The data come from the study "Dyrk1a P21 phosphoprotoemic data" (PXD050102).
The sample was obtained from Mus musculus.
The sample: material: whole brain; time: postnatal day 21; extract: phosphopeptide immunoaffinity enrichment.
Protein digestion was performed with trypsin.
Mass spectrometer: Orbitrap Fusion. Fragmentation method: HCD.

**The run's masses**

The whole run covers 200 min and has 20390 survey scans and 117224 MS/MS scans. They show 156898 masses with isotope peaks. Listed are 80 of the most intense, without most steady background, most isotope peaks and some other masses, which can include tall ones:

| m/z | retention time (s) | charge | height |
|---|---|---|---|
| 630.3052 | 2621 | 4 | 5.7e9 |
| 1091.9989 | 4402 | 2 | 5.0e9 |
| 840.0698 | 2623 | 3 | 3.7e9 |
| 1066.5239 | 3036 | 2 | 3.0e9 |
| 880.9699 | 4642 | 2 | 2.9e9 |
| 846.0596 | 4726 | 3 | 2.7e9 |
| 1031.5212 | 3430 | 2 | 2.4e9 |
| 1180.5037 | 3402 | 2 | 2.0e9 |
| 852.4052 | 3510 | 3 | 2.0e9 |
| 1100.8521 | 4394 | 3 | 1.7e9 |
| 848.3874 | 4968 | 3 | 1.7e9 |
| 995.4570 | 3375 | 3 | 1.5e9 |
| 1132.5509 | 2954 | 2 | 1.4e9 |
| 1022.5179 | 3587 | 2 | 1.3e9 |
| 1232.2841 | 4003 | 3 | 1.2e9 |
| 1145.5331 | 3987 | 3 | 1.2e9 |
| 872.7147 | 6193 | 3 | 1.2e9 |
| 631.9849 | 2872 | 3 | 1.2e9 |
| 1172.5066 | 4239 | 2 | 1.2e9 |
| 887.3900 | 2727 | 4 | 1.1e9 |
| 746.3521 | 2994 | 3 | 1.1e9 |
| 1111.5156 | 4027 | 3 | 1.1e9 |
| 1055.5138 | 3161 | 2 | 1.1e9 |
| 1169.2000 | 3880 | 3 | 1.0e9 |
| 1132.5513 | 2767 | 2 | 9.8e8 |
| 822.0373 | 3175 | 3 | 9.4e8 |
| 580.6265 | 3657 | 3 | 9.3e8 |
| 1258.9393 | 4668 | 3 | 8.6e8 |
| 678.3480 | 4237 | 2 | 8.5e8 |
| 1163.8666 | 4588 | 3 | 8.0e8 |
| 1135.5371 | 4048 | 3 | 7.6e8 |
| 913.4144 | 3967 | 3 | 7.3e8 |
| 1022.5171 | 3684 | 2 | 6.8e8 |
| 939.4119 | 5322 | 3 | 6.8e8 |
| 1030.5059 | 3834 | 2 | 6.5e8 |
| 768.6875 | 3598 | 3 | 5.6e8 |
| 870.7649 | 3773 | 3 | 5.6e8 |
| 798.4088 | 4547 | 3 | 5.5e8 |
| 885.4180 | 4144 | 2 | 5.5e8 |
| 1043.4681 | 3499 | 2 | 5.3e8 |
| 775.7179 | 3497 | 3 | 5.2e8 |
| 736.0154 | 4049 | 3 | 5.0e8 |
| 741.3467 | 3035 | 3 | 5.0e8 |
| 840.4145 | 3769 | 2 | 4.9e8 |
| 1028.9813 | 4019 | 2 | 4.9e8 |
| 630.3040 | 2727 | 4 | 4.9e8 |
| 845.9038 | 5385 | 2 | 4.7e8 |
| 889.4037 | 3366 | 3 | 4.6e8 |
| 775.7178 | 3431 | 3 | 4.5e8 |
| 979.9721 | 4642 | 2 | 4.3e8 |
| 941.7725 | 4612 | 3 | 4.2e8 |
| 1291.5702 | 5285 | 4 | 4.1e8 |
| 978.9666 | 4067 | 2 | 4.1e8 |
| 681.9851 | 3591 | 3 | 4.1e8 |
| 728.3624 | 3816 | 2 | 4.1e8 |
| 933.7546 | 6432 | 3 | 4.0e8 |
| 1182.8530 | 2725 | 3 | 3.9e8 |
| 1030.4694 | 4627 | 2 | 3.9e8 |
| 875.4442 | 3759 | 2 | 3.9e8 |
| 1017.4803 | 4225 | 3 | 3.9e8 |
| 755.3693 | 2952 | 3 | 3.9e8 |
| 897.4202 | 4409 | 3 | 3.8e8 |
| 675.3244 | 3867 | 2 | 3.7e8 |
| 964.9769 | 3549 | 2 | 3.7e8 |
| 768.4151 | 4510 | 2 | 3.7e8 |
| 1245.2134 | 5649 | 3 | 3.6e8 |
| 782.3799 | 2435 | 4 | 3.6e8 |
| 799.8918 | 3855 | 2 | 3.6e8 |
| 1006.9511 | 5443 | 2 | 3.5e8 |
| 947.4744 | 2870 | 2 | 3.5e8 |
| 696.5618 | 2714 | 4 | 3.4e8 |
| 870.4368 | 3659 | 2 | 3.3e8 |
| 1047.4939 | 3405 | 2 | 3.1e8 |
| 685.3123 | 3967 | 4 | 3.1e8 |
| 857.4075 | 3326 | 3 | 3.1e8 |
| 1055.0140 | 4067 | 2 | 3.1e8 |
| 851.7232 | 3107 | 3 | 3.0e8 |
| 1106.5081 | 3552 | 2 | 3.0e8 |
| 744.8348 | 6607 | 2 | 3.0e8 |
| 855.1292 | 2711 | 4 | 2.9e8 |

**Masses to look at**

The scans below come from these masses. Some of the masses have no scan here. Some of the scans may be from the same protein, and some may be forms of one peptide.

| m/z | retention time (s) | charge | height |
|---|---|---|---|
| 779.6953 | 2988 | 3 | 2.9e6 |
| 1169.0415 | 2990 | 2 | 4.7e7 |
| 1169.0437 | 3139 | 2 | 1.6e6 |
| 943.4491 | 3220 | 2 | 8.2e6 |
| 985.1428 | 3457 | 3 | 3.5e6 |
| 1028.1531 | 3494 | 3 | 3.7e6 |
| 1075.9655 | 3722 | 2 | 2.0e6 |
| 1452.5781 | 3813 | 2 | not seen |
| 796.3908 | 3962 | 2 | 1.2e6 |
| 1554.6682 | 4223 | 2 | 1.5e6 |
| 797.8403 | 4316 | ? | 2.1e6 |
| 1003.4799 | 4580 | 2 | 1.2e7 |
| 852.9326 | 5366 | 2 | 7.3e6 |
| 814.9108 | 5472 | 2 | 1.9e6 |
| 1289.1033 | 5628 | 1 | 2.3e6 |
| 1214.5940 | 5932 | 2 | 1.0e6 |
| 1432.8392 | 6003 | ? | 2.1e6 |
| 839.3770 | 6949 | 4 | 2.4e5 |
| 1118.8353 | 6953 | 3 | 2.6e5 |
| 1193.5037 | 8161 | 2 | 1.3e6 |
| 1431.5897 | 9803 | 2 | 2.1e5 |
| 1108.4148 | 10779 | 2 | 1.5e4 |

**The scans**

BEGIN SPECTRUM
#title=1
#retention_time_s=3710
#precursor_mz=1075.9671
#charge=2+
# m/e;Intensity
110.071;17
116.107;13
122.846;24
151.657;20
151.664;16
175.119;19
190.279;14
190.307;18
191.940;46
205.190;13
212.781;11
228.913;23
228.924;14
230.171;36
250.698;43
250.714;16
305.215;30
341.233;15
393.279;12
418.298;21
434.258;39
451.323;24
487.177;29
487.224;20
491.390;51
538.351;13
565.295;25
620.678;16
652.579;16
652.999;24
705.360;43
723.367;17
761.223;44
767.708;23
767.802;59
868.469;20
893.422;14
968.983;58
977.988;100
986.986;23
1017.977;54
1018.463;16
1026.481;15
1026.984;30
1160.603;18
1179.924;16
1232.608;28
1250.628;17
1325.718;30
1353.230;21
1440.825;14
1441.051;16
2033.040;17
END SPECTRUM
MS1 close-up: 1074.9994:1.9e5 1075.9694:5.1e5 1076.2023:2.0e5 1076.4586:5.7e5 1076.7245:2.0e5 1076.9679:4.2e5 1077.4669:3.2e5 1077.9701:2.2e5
Marked peaks: 451.323 = y1 +K[TMTpro]; 538.351 = y2 +S; 868.469 = y5 +SNE; 434.258 = b1 +[TMTpro]-E; 565.295 = b2 +M; 1250.628 = y9-98; 705.360 = b4-98; 1026.984 = precursor-98^2; 305.215 = tag ion
Best hit: [TMTpro]-EMAS[Phospho]PSS[Phospho]ESNESK[TMTpro], long shot, 30%; else [TMTpro]-EMAS[Phospho]PS[Phospho]SESNESK[TMTpro], long shot, 30%; else [TMTpro]-EMASPS[Phospho]S[Phospho]ESNESK[TMTpro], long shot, 15%; else something else, long shot, 25%
Localization is not certain.
Protein: SEC23-interacting protein (Sec23ip, G3X928), if the peptide is right

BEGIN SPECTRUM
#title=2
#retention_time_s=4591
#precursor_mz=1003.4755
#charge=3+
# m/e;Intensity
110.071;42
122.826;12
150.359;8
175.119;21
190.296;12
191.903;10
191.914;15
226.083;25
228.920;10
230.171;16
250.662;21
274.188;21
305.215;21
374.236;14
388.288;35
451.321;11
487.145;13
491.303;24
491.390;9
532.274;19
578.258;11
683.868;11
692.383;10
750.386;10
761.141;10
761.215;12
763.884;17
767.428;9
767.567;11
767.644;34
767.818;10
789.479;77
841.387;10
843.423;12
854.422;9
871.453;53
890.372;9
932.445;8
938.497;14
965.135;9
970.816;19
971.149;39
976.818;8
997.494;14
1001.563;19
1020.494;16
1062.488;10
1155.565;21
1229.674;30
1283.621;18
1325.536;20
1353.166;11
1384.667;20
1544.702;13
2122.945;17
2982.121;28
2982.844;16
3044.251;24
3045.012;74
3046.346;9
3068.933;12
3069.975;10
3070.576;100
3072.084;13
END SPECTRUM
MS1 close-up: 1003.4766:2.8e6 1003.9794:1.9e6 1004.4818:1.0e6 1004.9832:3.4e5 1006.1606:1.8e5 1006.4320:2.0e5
Marked peaks: 175.119 = y1 +R; 274.188 = y2 +V; 532.274 = y4 +EE; 871.453 = y7 +PLE; 890.372 = y16^2; 789.479 = b4; 1001.563 = b6 +PD; 1229.674 = b8 +VE; 683.868 = b9^2 +H; 763.884 = b10^2 +C[Carbamidomethyl]; 854.422 = y7-17; 997.494 = y9-98; 1155.565 = y11-98; 1283.621 = y13-98; 1384.667 = y14-98; 1544.702 = y15-98; 841.387 = y16-98^2; 226.083 = b2-18; 1020.494 = b17-98^2; 970.816 = precursor-98^3; 578.258 = int. PDVEH; 110.071 = immonium H; 305.215 = tag ion; 971.149 = precursor-98^3+i
Best hit: [Acetyl]-SNLK[TMTpro]PDVEHC[Carbamidomethyl]TGAGTGS[Phospho]PLEEEVR, near certain, 98%
Protein: RNA-binding protein with multiple splicing 2 (Rbpms2, Q8VC52)

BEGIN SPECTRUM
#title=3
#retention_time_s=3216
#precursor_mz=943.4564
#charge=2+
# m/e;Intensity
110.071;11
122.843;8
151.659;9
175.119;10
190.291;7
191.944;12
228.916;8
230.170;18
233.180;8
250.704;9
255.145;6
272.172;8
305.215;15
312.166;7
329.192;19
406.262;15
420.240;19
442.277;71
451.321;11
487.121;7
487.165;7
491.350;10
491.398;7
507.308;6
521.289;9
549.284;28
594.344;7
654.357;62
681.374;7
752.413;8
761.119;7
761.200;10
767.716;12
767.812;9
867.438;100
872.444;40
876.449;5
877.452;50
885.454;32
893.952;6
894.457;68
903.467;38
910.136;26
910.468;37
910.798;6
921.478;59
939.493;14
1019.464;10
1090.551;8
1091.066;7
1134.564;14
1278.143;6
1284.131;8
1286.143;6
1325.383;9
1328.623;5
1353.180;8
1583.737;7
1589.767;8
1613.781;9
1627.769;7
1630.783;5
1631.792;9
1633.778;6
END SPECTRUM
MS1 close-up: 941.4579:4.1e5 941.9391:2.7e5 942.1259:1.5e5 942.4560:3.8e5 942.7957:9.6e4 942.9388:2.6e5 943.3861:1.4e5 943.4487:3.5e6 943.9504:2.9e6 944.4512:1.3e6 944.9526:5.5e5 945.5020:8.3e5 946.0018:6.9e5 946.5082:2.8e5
Marked peaks: 175.119 = y1 +R; 272.172 = y2 +P; 329.192 = y3 +G; 442.277 = y4 +L; 654.357 = y6 +PD; 1019.464 = y9 +PTS[Phospho]; 406.262 = b1 +[TMTpro]-T; 507.308 = b2 +T; 594.344 = b3 +S; 681.374 = b4 +S; 752.413 = b5 +A; 867.438 = b6 +D; 255.145 = y2-17; 312.166 = y3-17; 921.478 = y9-98; 1134.564 = b9-98; 894.457 = precursor-98^2; 305.215 = tag ion
Best hit: [TMTpro]-TTSSADPTS[Phospho]PDLGPR, likely, 80%; else [TMTpro]-TTSSADPT[Phospho]SPDLGPR, long shot, 5%
Localization is not certain.
Protein: Epidermal growth factor receptor kinase substrate 8-like protein 1 (Eps8l1, Q8R5F8)

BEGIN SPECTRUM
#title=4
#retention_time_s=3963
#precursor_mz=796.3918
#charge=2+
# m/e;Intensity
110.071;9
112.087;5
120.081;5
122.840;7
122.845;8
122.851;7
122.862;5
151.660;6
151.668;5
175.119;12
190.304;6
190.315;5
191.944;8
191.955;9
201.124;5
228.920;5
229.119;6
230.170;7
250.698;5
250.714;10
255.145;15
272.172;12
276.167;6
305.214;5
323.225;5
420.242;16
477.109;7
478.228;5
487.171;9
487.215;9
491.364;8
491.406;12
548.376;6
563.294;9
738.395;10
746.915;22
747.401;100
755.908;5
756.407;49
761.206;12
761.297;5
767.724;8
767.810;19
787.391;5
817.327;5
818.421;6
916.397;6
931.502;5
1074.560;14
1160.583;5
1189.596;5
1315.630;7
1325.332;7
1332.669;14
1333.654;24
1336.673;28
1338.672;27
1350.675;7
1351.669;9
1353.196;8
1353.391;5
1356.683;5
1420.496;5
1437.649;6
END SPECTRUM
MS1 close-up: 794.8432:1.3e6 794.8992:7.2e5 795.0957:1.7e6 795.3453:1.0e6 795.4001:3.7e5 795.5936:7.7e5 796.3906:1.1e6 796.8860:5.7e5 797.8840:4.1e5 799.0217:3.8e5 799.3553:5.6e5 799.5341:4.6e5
Marked peaks: 175.119 = y1 +R; 272.172 = y2 +P; 563.294 = y4 +YQ; 420.242 = b1 +[TMTpro]-D; 817.327 = b4 +S[Phospho]TE; 916.397 = b5 +V; 255.145 = y2-17; 1074.560 = y9-98; 818.421 = b5-98; 931.502 = b6-98; 747.401 = precursor-98^2; 787.391 = precursor-18^2; 112.087 = immonium R-17; 305.214 = tag ion
Best hit: [TMTpro]-DS[Phospho]TEVIYQPR, toss-up, 50%; else [TMTpro]-DST[Phospho]EVIYQPR, toss-up, 45%
Localization is not certain.
Protein: Serine/threonine-protein kinase STK11 (Stk11, Q9WTK7)

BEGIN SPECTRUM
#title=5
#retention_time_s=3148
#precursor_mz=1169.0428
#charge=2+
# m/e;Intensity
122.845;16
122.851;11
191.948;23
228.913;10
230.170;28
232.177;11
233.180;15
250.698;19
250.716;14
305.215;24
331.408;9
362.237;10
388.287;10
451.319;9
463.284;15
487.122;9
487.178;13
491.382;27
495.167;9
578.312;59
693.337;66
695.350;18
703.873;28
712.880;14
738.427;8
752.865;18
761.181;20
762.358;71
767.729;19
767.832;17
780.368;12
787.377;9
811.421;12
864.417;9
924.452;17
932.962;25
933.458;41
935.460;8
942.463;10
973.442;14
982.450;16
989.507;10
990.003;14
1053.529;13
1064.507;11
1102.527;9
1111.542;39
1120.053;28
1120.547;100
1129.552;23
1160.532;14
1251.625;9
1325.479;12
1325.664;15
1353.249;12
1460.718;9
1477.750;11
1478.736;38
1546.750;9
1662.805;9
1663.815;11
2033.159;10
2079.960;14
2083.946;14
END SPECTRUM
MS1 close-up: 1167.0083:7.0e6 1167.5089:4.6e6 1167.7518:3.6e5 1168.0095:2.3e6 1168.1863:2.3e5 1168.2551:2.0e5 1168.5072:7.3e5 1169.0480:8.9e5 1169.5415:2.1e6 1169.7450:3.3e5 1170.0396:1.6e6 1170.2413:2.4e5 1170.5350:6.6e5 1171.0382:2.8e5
Marked peaks: 1477.750 = y10; 362.237 = b1 +[TMTpro]-G; 463.284 = b2 +T; 578.312 = b3 +D; 693.337 = b4 +D; 695.350 = b7^2 +S[Phospho]PK[TMTpro]; 1102.527 = b14^2; 1460.718 = y10-17; 762.358 = b5-98; 787.377 = b9-17^2; 932.962 = b12-98^2; 973.442 = b12-17^2; 989.507 = b13-98^2; 1053.529 = b14-98^2; 1120.053 = precursor-98^2; 1160.532 = precursor-17^2; 305.215 = tag ion; 933.458 = b12-98^2+i; 990.003 = b13-98^2+i
Best hit: [TMTpro]-GTDDS[Phospho]PK[TMTpro]NSQEDLQD, very likely, 95%
Protein: Transcription elongation factor A protein-like 3 (Tceal3, Q8R0A5) (or a close relative)

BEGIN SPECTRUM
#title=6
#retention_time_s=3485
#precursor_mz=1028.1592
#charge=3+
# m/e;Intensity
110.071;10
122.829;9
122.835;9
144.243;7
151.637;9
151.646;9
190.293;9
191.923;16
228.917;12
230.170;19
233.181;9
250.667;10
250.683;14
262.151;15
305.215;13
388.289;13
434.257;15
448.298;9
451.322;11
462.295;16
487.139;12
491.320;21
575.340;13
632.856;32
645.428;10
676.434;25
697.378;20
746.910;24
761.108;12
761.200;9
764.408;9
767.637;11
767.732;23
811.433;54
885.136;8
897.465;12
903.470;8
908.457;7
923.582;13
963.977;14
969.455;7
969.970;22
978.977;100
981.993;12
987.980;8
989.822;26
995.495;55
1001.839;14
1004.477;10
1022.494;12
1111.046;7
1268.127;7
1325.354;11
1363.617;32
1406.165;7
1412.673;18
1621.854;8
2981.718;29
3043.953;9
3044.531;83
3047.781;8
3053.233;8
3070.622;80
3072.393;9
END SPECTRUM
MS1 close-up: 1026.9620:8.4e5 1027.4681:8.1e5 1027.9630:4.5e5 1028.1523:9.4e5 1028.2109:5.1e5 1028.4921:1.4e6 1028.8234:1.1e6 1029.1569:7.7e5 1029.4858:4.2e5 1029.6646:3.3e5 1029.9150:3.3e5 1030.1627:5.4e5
Marked peaks: 434.257 = b1 +[TMTpro]-E; 923.582 = b3 +GK[TMTpro]; 462.295 = b3^2; 575.340 = b5^2 +PE; 632.856 = b6^2 +D; 697.378 = b7^2 +E; 746.910 = b8^2 +V; 1621.854 = b9 +E; 811.433 = b9^2; 981.993 = b12^2 +PED; 1111.046 = b14^2 +EE; 764.408 = y4-98; 1363.617 = y9-98; 995.495 = precursor-98^3; 305.215 = tag ion
Best hit: [TMTpro]-EGK[TMTpro]PEDEVEPEDEEK[TMTpro]S[Phospho]DE, near certain, 99%
Protein: Transcription elongation factor A protein-like 3 (Tceal3, Q8R0A5)

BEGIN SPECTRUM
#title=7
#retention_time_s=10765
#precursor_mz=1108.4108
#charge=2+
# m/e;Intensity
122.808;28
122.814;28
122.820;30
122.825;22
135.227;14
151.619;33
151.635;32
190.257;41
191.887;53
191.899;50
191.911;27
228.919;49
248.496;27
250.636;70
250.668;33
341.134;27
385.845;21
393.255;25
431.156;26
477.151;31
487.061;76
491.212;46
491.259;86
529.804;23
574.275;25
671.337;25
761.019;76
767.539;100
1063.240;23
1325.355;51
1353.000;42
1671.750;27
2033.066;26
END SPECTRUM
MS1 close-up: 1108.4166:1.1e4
Marked peaks: -
Best hit: no reliable match

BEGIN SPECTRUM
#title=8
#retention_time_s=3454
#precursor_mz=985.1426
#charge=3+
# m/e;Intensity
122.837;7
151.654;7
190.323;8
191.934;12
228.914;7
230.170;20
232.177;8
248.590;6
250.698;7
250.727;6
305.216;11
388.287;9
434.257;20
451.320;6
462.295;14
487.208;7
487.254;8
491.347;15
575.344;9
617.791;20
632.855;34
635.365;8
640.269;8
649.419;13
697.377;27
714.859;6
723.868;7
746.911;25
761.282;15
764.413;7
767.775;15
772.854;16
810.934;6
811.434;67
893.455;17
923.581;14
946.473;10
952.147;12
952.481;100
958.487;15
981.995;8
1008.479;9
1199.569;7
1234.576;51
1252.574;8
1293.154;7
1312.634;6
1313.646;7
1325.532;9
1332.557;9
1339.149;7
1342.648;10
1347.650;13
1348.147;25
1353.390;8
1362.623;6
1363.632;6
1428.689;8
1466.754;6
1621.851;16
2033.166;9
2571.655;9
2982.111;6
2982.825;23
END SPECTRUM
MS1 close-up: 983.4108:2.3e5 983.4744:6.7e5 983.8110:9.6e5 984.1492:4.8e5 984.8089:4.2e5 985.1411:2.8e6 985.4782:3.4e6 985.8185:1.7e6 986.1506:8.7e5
Compared with scan 6, the neutral mass is about 129.05 Da lighter. Shared peaks include scan 6's b3^2, b5^2, b6^2, b7^2, b8^2, b9, b9^2 and b12^2.
Marked peaks: 1332.557 = y8; 434.257 = b1 +[TMTpro]-E; 923.581 = b3 +GK[TMTpro]; 462.295 = b3^2; 575.344 = b5^2 +PE; 632.855 = b6^2 +D; 697.377 = b7^2 +E; 746.911 = b8^2 +V; 1621.851 = b9 +E; 811.434 = b9^2; 981.995 = b12^2 +PED; 635.365 = y3-98; 764.413 = y4-98; 893.455 = y5-98; 1008.479 = y6-98; 1234.576 = y8-98; 617.791 = y8-98^2; 1363.632 = y9-98; 952.481 = precursor-98^3; 305.216 = tag ion
Best hit: [TMTpro]-EGK[TMTpro]PEDEVEPEDEEK[TMTpro]S[Phospho]D, near certain, 99%
Protein: Transcription elongation factor A protein-like 3 (Tceal3, Q8R0A5)

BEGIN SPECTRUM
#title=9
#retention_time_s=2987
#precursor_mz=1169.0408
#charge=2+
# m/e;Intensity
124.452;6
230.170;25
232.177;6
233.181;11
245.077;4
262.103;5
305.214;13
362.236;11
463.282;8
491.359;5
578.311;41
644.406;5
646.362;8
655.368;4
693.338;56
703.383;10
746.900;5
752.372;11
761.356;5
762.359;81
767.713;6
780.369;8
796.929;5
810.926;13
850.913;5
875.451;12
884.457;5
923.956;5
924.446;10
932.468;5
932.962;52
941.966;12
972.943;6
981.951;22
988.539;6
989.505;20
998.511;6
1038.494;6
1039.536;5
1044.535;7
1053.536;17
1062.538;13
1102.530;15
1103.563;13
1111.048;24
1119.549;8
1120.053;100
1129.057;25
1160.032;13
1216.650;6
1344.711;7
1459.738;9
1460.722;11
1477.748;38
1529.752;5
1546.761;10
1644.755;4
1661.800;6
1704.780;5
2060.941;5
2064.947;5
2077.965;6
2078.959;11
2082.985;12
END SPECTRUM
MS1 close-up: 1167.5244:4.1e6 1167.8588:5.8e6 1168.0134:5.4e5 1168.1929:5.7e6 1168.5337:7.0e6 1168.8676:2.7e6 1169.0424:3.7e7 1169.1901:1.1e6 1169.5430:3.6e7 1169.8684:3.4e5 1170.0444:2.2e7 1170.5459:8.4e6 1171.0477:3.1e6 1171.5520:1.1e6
Same precursor as scan 5, but 3 min earlier. The peaks in common include that scan's b1, b2, b3, b4, b14^2 and y10.
Marked peaks: 262.103 = y2 +QD; 1477.748 = y10; 1644.755 = y11 +S[Phospho]; 362.236 = b1 +[TMTpro]-G; 463.282 = b2 +T; 578.311 = b3 +D; 693.338 = b4 +D; 752.372 = b8^2; 924.446 = b11^2 +SQE; 981.951 = b12^2 +D; 1038.494 = b13^2 +L; 1102.530 = b14^2 +Q; 245.077 = y2-17; 1459.738 = y10-18; 1460.722 = y10-17; 1546.761 = y11-98; 1661.800 = y12-98; 762.359 = b5-98; 646.362 = b7-98^2; 703.383 = b8-98^2; 746.900 = b9-98^2; 810.926 = b10-98^2; 850.913 = b10-18^2; 875.451 = b11-98^2; 932.962 = b12-98^2; 972.943 = b12-18^2; 989.505 = b13-98^2; 1053.536 = b14-98^2; 1120.053 = precursor-98^2; 1160.032 = precursor-18^2; 644.406 = int. PK[TMTpro]N; 988.539 = int. PK[TMTpro]NSQE; 305.214 = tag ion
Best hit: [TMTpro]-GTDDS[Phospho]PK[TMTpro]NSQEDLQD, near certain, 99%
Protein: Transcription elongation factor A protein-like 3 (Tceal3, Q8R0A5) (or a close relative)

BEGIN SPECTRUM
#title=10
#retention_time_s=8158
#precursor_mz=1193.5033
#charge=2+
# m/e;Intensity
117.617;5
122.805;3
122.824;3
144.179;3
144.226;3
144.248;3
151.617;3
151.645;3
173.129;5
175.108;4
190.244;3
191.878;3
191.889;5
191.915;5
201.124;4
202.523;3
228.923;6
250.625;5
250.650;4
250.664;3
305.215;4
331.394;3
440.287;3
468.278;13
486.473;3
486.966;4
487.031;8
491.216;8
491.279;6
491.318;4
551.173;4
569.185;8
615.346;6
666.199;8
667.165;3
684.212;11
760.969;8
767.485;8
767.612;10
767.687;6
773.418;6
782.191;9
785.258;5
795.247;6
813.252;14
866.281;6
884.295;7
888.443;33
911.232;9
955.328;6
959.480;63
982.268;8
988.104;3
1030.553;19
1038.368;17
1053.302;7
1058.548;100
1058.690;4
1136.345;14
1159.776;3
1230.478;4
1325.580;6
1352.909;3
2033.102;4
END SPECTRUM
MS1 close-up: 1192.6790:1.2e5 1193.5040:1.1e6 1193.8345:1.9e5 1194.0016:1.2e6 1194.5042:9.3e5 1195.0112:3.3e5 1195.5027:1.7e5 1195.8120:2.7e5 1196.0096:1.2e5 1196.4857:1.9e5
Marked peaks: 175.108 = y2 +VG; 468.278 = b1 +[TMTpro]-Y; 615.346 = b2 +F; 773.418 = b4 +GT; 888.443 = b5 +D; 959.480 = b6 +A; 1058.548 = b7 +V; 1230.478 = y13-98; 440.287 = a1; 1030.553 = a7; 173.129 = int. TV-28; 201.124 = int. TV; 667.165 = int. PDGS[Phospho]DD; 305.215 = tag ion
Best hit: [TMTpro]-YFGTDAVPDGS[Phospho]DDDEAATVG, likely, 70%; else [TMTpro]-YFGTDAVPDGSDDDEAAT[Phospho]VG, long shot, 15%
Localization is not certain.
Protein: Uridine-cytidine kinase-like 1 (Uckl1, Q91YL3)

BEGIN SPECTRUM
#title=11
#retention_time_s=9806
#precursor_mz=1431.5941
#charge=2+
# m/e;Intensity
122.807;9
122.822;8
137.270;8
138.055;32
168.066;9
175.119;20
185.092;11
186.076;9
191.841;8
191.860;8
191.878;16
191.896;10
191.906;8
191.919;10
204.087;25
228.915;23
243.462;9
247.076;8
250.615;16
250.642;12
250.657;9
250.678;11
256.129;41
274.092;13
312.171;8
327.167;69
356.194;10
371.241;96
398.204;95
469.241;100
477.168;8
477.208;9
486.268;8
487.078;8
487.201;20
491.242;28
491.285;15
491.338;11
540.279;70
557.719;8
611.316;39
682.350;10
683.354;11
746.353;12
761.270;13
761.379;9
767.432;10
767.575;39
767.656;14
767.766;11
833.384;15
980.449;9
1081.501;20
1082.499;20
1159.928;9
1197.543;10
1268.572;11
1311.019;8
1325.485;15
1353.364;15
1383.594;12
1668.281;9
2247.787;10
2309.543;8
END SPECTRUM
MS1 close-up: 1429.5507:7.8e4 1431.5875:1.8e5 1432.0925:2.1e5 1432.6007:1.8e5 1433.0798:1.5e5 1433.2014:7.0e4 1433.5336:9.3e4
Marked peaks: 175.119 = y1 +R; 371.241 = y3 +PV; 486.268 = y4 +D; 746.353 = y6 +ME; 833.384 = y7 +S; 980.449 = y8 +F; 1081.501 = y9 +T; 185.092 = b2 +[Acetyl]-AA; 256.129 = b3 +A; 327.167 = b4 +A; 398.204 = b5 +A; 469.241 = b6 +A; 540.279 = b7 +A; 611.316 = b8 +A; 682.350 = b9 +A; 1082.499 = y9+i
Best hit: [Acetyl]-AAAAAAAAAAGDSDS[Phospho]WDADTFSMEDPVR, toss-up, 55%; else [Acetyl]-AAAAAAAAAAGDS[Phospho]DSWDADTFSMEDPVR, toss-up, 40%
Localization is not certain.
Protein: Eukaryotic translation initiation factor 3 subunit J-A (Eif3j1, Q3UGC7) (or a close relative)

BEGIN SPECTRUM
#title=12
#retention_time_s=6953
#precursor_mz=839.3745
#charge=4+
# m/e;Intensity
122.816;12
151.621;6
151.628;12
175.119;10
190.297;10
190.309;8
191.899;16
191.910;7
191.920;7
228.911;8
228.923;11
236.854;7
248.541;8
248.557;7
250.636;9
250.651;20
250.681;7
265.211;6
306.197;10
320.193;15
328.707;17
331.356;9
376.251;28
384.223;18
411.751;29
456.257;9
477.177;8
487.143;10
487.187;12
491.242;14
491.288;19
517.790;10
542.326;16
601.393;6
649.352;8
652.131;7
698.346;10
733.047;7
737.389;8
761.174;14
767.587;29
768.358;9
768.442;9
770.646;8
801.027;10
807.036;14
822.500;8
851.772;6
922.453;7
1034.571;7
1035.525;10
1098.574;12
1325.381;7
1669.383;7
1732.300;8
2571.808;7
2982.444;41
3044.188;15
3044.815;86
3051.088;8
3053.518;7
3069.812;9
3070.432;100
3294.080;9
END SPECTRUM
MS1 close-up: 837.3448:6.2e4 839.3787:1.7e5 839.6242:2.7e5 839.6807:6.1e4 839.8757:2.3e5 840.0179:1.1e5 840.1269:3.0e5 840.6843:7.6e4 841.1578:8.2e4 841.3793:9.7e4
Marked peaks: 175.119 = y1 +R; 456.257 = y4 +PPS; 822.500 = y7 +PIR; 411.751 = y7^2; 1034.571 = y9 +PD; 517.790 = y9^2; 698.346 = y12^2 +PPS[Phospho]; 376.251 = b1 +[TMTpro]-A; 649.352 = y12-98^2; 542.326 = b3-98
Best hit: [TMTpro]-APS[Phospho]PQPGLGS[Phospho]IHADS[Phospho]PPS[Phospho]PDPIRPPSR, very likely, 90%
Protein: Delphilin (Grid2ip, Q0QWG9)

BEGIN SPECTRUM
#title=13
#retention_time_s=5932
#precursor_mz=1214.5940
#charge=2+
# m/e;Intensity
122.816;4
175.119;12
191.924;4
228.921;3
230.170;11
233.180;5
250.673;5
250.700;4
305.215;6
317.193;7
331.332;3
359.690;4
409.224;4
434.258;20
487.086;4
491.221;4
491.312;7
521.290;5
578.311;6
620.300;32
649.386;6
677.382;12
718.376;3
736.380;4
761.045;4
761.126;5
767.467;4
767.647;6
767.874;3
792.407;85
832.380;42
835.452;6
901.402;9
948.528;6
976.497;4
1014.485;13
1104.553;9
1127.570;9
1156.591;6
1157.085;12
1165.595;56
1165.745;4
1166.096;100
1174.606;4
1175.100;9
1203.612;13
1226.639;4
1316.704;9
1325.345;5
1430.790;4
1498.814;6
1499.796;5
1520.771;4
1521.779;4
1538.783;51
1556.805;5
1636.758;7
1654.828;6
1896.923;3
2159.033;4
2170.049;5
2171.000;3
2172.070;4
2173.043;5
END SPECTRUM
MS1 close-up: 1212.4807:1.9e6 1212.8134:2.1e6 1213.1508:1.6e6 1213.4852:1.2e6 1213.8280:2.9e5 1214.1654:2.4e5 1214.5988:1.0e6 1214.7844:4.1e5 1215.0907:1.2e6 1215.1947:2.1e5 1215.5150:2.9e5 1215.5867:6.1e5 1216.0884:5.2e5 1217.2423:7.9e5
Marked peaks: 175.119 = y1 +R; 317.193 = y3 +AA; 620.300 = y6 +SSE; 832.380 = y8 +PD; 1636.758 = y15; 434.258 = b1 +[TMTpro]-E; 521.290 = b2 +S; 578.311 = b3 +G; 677.382 = b4 +V; 792.407 = b5 +D; 976.497 = b7 +PS; 1104.553 = b8 +Q; 1203.612 = b9 +V; 1316.704 = b10 +L; 901.402 = y9-98; 1014.485 = y10-98; 1127.570 = y11-98; 1226.639 = y12-98; 1538.783 = y15-98; 1896.923 = y19-98; 1498.814 = b12-98; 649.386 = a4; 1165.595 = precursor-98^2; 305.215 = tag ion; 1166.096 = precursor-98^2+i
Best hit: [TMTpro]-ESGVDPSQVLLS[Phospho]PDSSEAAR, very likely, 90%
Protein: Sperm-associated antigen 1 (Spag1, Q80ZX8)

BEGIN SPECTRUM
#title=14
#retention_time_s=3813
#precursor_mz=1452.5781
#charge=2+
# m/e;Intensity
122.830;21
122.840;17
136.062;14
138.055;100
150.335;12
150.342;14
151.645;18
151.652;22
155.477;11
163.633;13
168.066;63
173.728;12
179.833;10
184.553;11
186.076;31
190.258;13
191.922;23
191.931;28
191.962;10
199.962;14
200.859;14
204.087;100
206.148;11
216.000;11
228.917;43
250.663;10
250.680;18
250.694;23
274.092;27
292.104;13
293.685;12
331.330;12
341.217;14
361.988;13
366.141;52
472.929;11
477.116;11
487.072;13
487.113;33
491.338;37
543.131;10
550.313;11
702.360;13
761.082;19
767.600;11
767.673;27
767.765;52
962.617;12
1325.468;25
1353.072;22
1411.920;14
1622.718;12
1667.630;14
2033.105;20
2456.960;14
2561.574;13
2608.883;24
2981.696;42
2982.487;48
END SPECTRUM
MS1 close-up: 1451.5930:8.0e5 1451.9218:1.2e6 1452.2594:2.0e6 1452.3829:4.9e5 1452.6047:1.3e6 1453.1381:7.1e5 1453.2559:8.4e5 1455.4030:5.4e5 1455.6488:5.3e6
Marked peaks: -
Best hit: no reliable match

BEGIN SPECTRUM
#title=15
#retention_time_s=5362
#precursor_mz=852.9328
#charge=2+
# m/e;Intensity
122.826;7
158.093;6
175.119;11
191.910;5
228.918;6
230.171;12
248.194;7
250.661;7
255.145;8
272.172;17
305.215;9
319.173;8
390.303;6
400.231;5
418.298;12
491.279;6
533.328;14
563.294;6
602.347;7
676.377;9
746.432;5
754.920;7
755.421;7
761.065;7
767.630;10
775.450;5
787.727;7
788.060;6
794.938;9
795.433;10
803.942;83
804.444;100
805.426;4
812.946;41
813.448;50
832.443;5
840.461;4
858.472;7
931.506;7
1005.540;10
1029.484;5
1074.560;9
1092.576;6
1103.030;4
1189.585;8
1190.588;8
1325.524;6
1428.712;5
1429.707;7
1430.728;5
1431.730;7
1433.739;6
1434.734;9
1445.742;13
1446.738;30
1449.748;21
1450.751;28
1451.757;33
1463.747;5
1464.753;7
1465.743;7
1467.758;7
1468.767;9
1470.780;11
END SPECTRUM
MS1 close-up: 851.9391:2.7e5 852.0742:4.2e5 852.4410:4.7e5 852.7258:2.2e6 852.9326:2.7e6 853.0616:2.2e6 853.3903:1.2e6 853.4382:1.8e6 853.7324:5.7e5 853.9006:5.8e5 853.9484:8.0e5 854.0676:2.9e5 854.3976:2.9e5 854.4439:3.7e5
Marked peaks: 175.119 = y1 +R; 272.172 = y2 +P; 400.231 = y3 +Q; 563.294 = y4 +Y; 676.377 = y5 +I; 775.450 = y6 +V; 1005.540 = y8 +TE; 418.298 = b1 +[TMTpro]-I; 533.328 = b2 +D; 1029.484 = b6; 158.093 = y1-17; 255.145 = y2-17; 1074.560 = y9-98; 1189.585 = y10-98; 602.347 = b3-98; 832.443 = b5-98; 931.506 = b6-98; 390.303 = a1; 803.942 = precursor-98^2; 305.215 = tag ion; 804.444 = precursor-98^2+i; 1190.588 = y10-98+i
Best hit: [TMTpro]-IDS[Phospho]TEVIYQPR, near certain, 98%
Protein: Serine/threonine-protein kinase STK11 (Stk11, Q9WTK7)

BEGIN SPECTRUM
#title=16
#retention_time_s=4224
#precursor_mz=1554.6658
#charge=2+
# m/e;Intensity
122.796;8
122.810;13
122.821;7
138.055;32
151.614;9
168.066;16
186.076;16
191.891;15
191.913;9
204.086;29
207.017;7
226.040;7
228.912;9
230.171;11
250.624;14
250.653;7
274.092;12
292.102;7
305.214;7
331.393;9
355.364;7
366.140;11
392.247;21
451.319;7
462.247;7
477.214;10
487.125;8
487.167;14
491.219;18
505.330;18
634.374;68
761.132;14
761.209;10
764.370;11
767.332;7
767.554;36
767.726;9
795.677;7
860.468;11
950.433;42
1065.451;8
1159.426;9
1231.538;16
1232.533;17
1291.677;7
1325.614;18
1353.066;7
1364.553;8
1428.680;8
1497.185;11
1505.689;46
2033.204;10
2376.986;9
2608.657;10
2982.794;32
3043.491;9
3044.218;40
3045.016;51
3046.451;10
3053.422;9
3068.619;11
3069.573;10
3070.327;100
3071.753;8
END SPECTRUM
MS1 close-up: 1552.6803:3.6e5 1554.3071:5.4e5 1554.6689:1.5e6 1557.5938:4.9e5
Marked peaks: 462.247 = y3 +TWR; 764.370 = y6 +SSQ; 950.433 = y8 +GE; 1065.451 = y9 +D; 392.247 = b1 +[TMTpro]-S; 505.330 = b2 +L; 634.374 = b3 +E; 860.468 = b5 +PE; 1231.538 = y11-18; 2376.986 = y22-98; 1505.689 = precursor-98^2; 305.214 = tag ion; 1232.533 = y11-18+i
Best hit: [TMTpro]-SLEPES[Phospho]QQSSAEN[Deamidated]SPSDGESSQTWR, long shot, 35%; else [TMTpro]-SLEPES[Phospho]Q[Deamidated]QSSAENSPSDGESSQTWR, long shot, 25%; else [TMTpro]-SLEPES[Phospho]QQ[Deamidated]SSAENSPSDGESSQTWR, long shot, 20%; else [TMTpro]-SLEPES[Phospho]QQSSAENSPSDGESSQTWR picked at isotope +1, long shot, 5%; else something else, long shot, 15%
Deamidation and a 13C precursor both add about 1 Da.
Protein: Protein HID1 (Hid1, Q8R1F6)

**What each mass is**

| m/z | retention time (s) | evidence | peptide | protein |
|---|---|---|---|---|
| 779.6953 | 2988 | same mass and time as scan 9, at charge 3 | [TMTpro]-GTDDS[Phospho]PK[TMTpro]NSQEDLQD | Tceal3 (or a close relative) |
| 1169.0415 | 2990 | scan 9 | [TMTpro]-GTDDS[Phospho]PK[TMTpro]NSQEDLQD | Tceal3 (or a close relative) |
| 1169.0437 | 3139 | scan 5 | [TMTpro]-GTDDS[Phospho]PK[TMTpro]NSQEDLQD | Tceal3 (or a close relative) |
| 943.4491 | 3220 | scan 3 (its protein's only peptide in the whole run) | [TMTpro]-TTSSADPTS[Phospho]PDLGPR (site uncertain) | Eps8l1 (rests on one peptide) |
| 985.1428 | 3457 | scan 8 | [TMTpro]-EGK[TMTpro]PEDEVEPEDEEK[TMTpro]S[Phospho]D | Tceal3 |
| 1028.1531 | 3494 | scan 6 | [TMTpro]-EGK[TMTpro]PEDEVEPEDEEK[TMTpro]S[Phospho]DE | Tceal3 |
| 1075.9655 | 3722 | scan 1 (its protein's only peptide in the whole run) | [TMTpro]-EMAS[Phospho]PSS[Phospho]ESNESK[TMTpro] (only a guess) | Sec23ip, if the peptide is right (rests on one peptide) |
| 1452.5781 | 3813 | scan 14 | no label | - |
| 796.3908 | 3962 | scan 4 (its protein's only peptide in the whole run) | [TMTpro]-DS[Phospho]TEVIYQPR (site uncertain) | Stk11 (rests on one peptide) |
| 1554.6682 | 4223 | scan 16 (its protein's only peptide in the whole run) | [TMTpro]-SLEPES[Phospho]QQSSAEN[Deamidated]SPSDGESSQTWR (uncertain) | Hid1 (rests on one peptide) |
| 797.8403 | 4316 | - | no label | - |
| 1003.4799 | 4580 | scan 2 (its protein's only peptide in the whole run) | [Acetyl]-SNLK[TMTpro]PDVEHC[Carbamidomethyl]TGAGTGS[Phospho]PLEEEVR | Rbpms2 (rests on one peptide) |
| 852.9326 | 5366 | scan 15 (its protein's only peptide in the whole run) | [TMTpro]-IDS[Phospho]TEVIYQPR | Stk11 (rests on one peptide) |
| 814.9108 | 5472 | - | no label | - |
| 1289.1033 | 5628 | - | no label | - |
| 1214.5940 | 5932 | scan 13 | [TMTpro]-ESGVDPSQVLLS[Phospho]PDSSEAAR | Spag1 |
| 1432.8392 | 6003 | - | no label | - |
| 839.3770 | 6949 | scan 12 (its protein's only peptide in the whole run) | [TMTpro]-APS[Phospho]PQPGLGS[Phospho]IHADS[Phospho]PPS[Phospho]PDPIRPPSR | Grid2ip (rests on one peptide) |
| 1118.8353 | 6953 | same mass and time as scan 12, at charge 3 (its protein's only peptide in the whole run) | [TMTpro]-APS[Phospho]PQPGLGS[Phospho]IHADS[Phospho]PPS[Phospho]PDPIRPPSR | Grid2ip (rests on one peptide) |
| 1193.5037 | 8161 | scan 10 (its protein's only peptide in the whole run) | [TMTpro]-YFGTDAVPDGS[Phospho]DDDEAATVG (site uncertain) | Uckl1 (rests on one peptide) |
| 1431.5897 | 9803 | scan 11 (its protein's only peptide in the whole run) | [Acetyl]-AAAAAAAAAAGDSDS[Phospho]WDADTFSMEDPVR (site uncertain) | Eif3j1 (or a close relative) (rests on one peptide) |
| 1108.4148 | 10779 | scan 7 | no label | - |

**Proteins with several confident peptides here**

- Scans 4 and 15: 2 peptides of Serine/threonine-protein kinase STK11 (Stk11, Q9WTK7). These scans cover residues 29-39 of its 436 residues.
- Scans 5, 6, 8 and 9: 3 peptides of Transcription elongation factor A protein-like 3 (Tceal3, Q8R0A5). These scans cover residues 15-32 and 116-130 of its 200 residues. 1 of the peptides could also come from a close relative.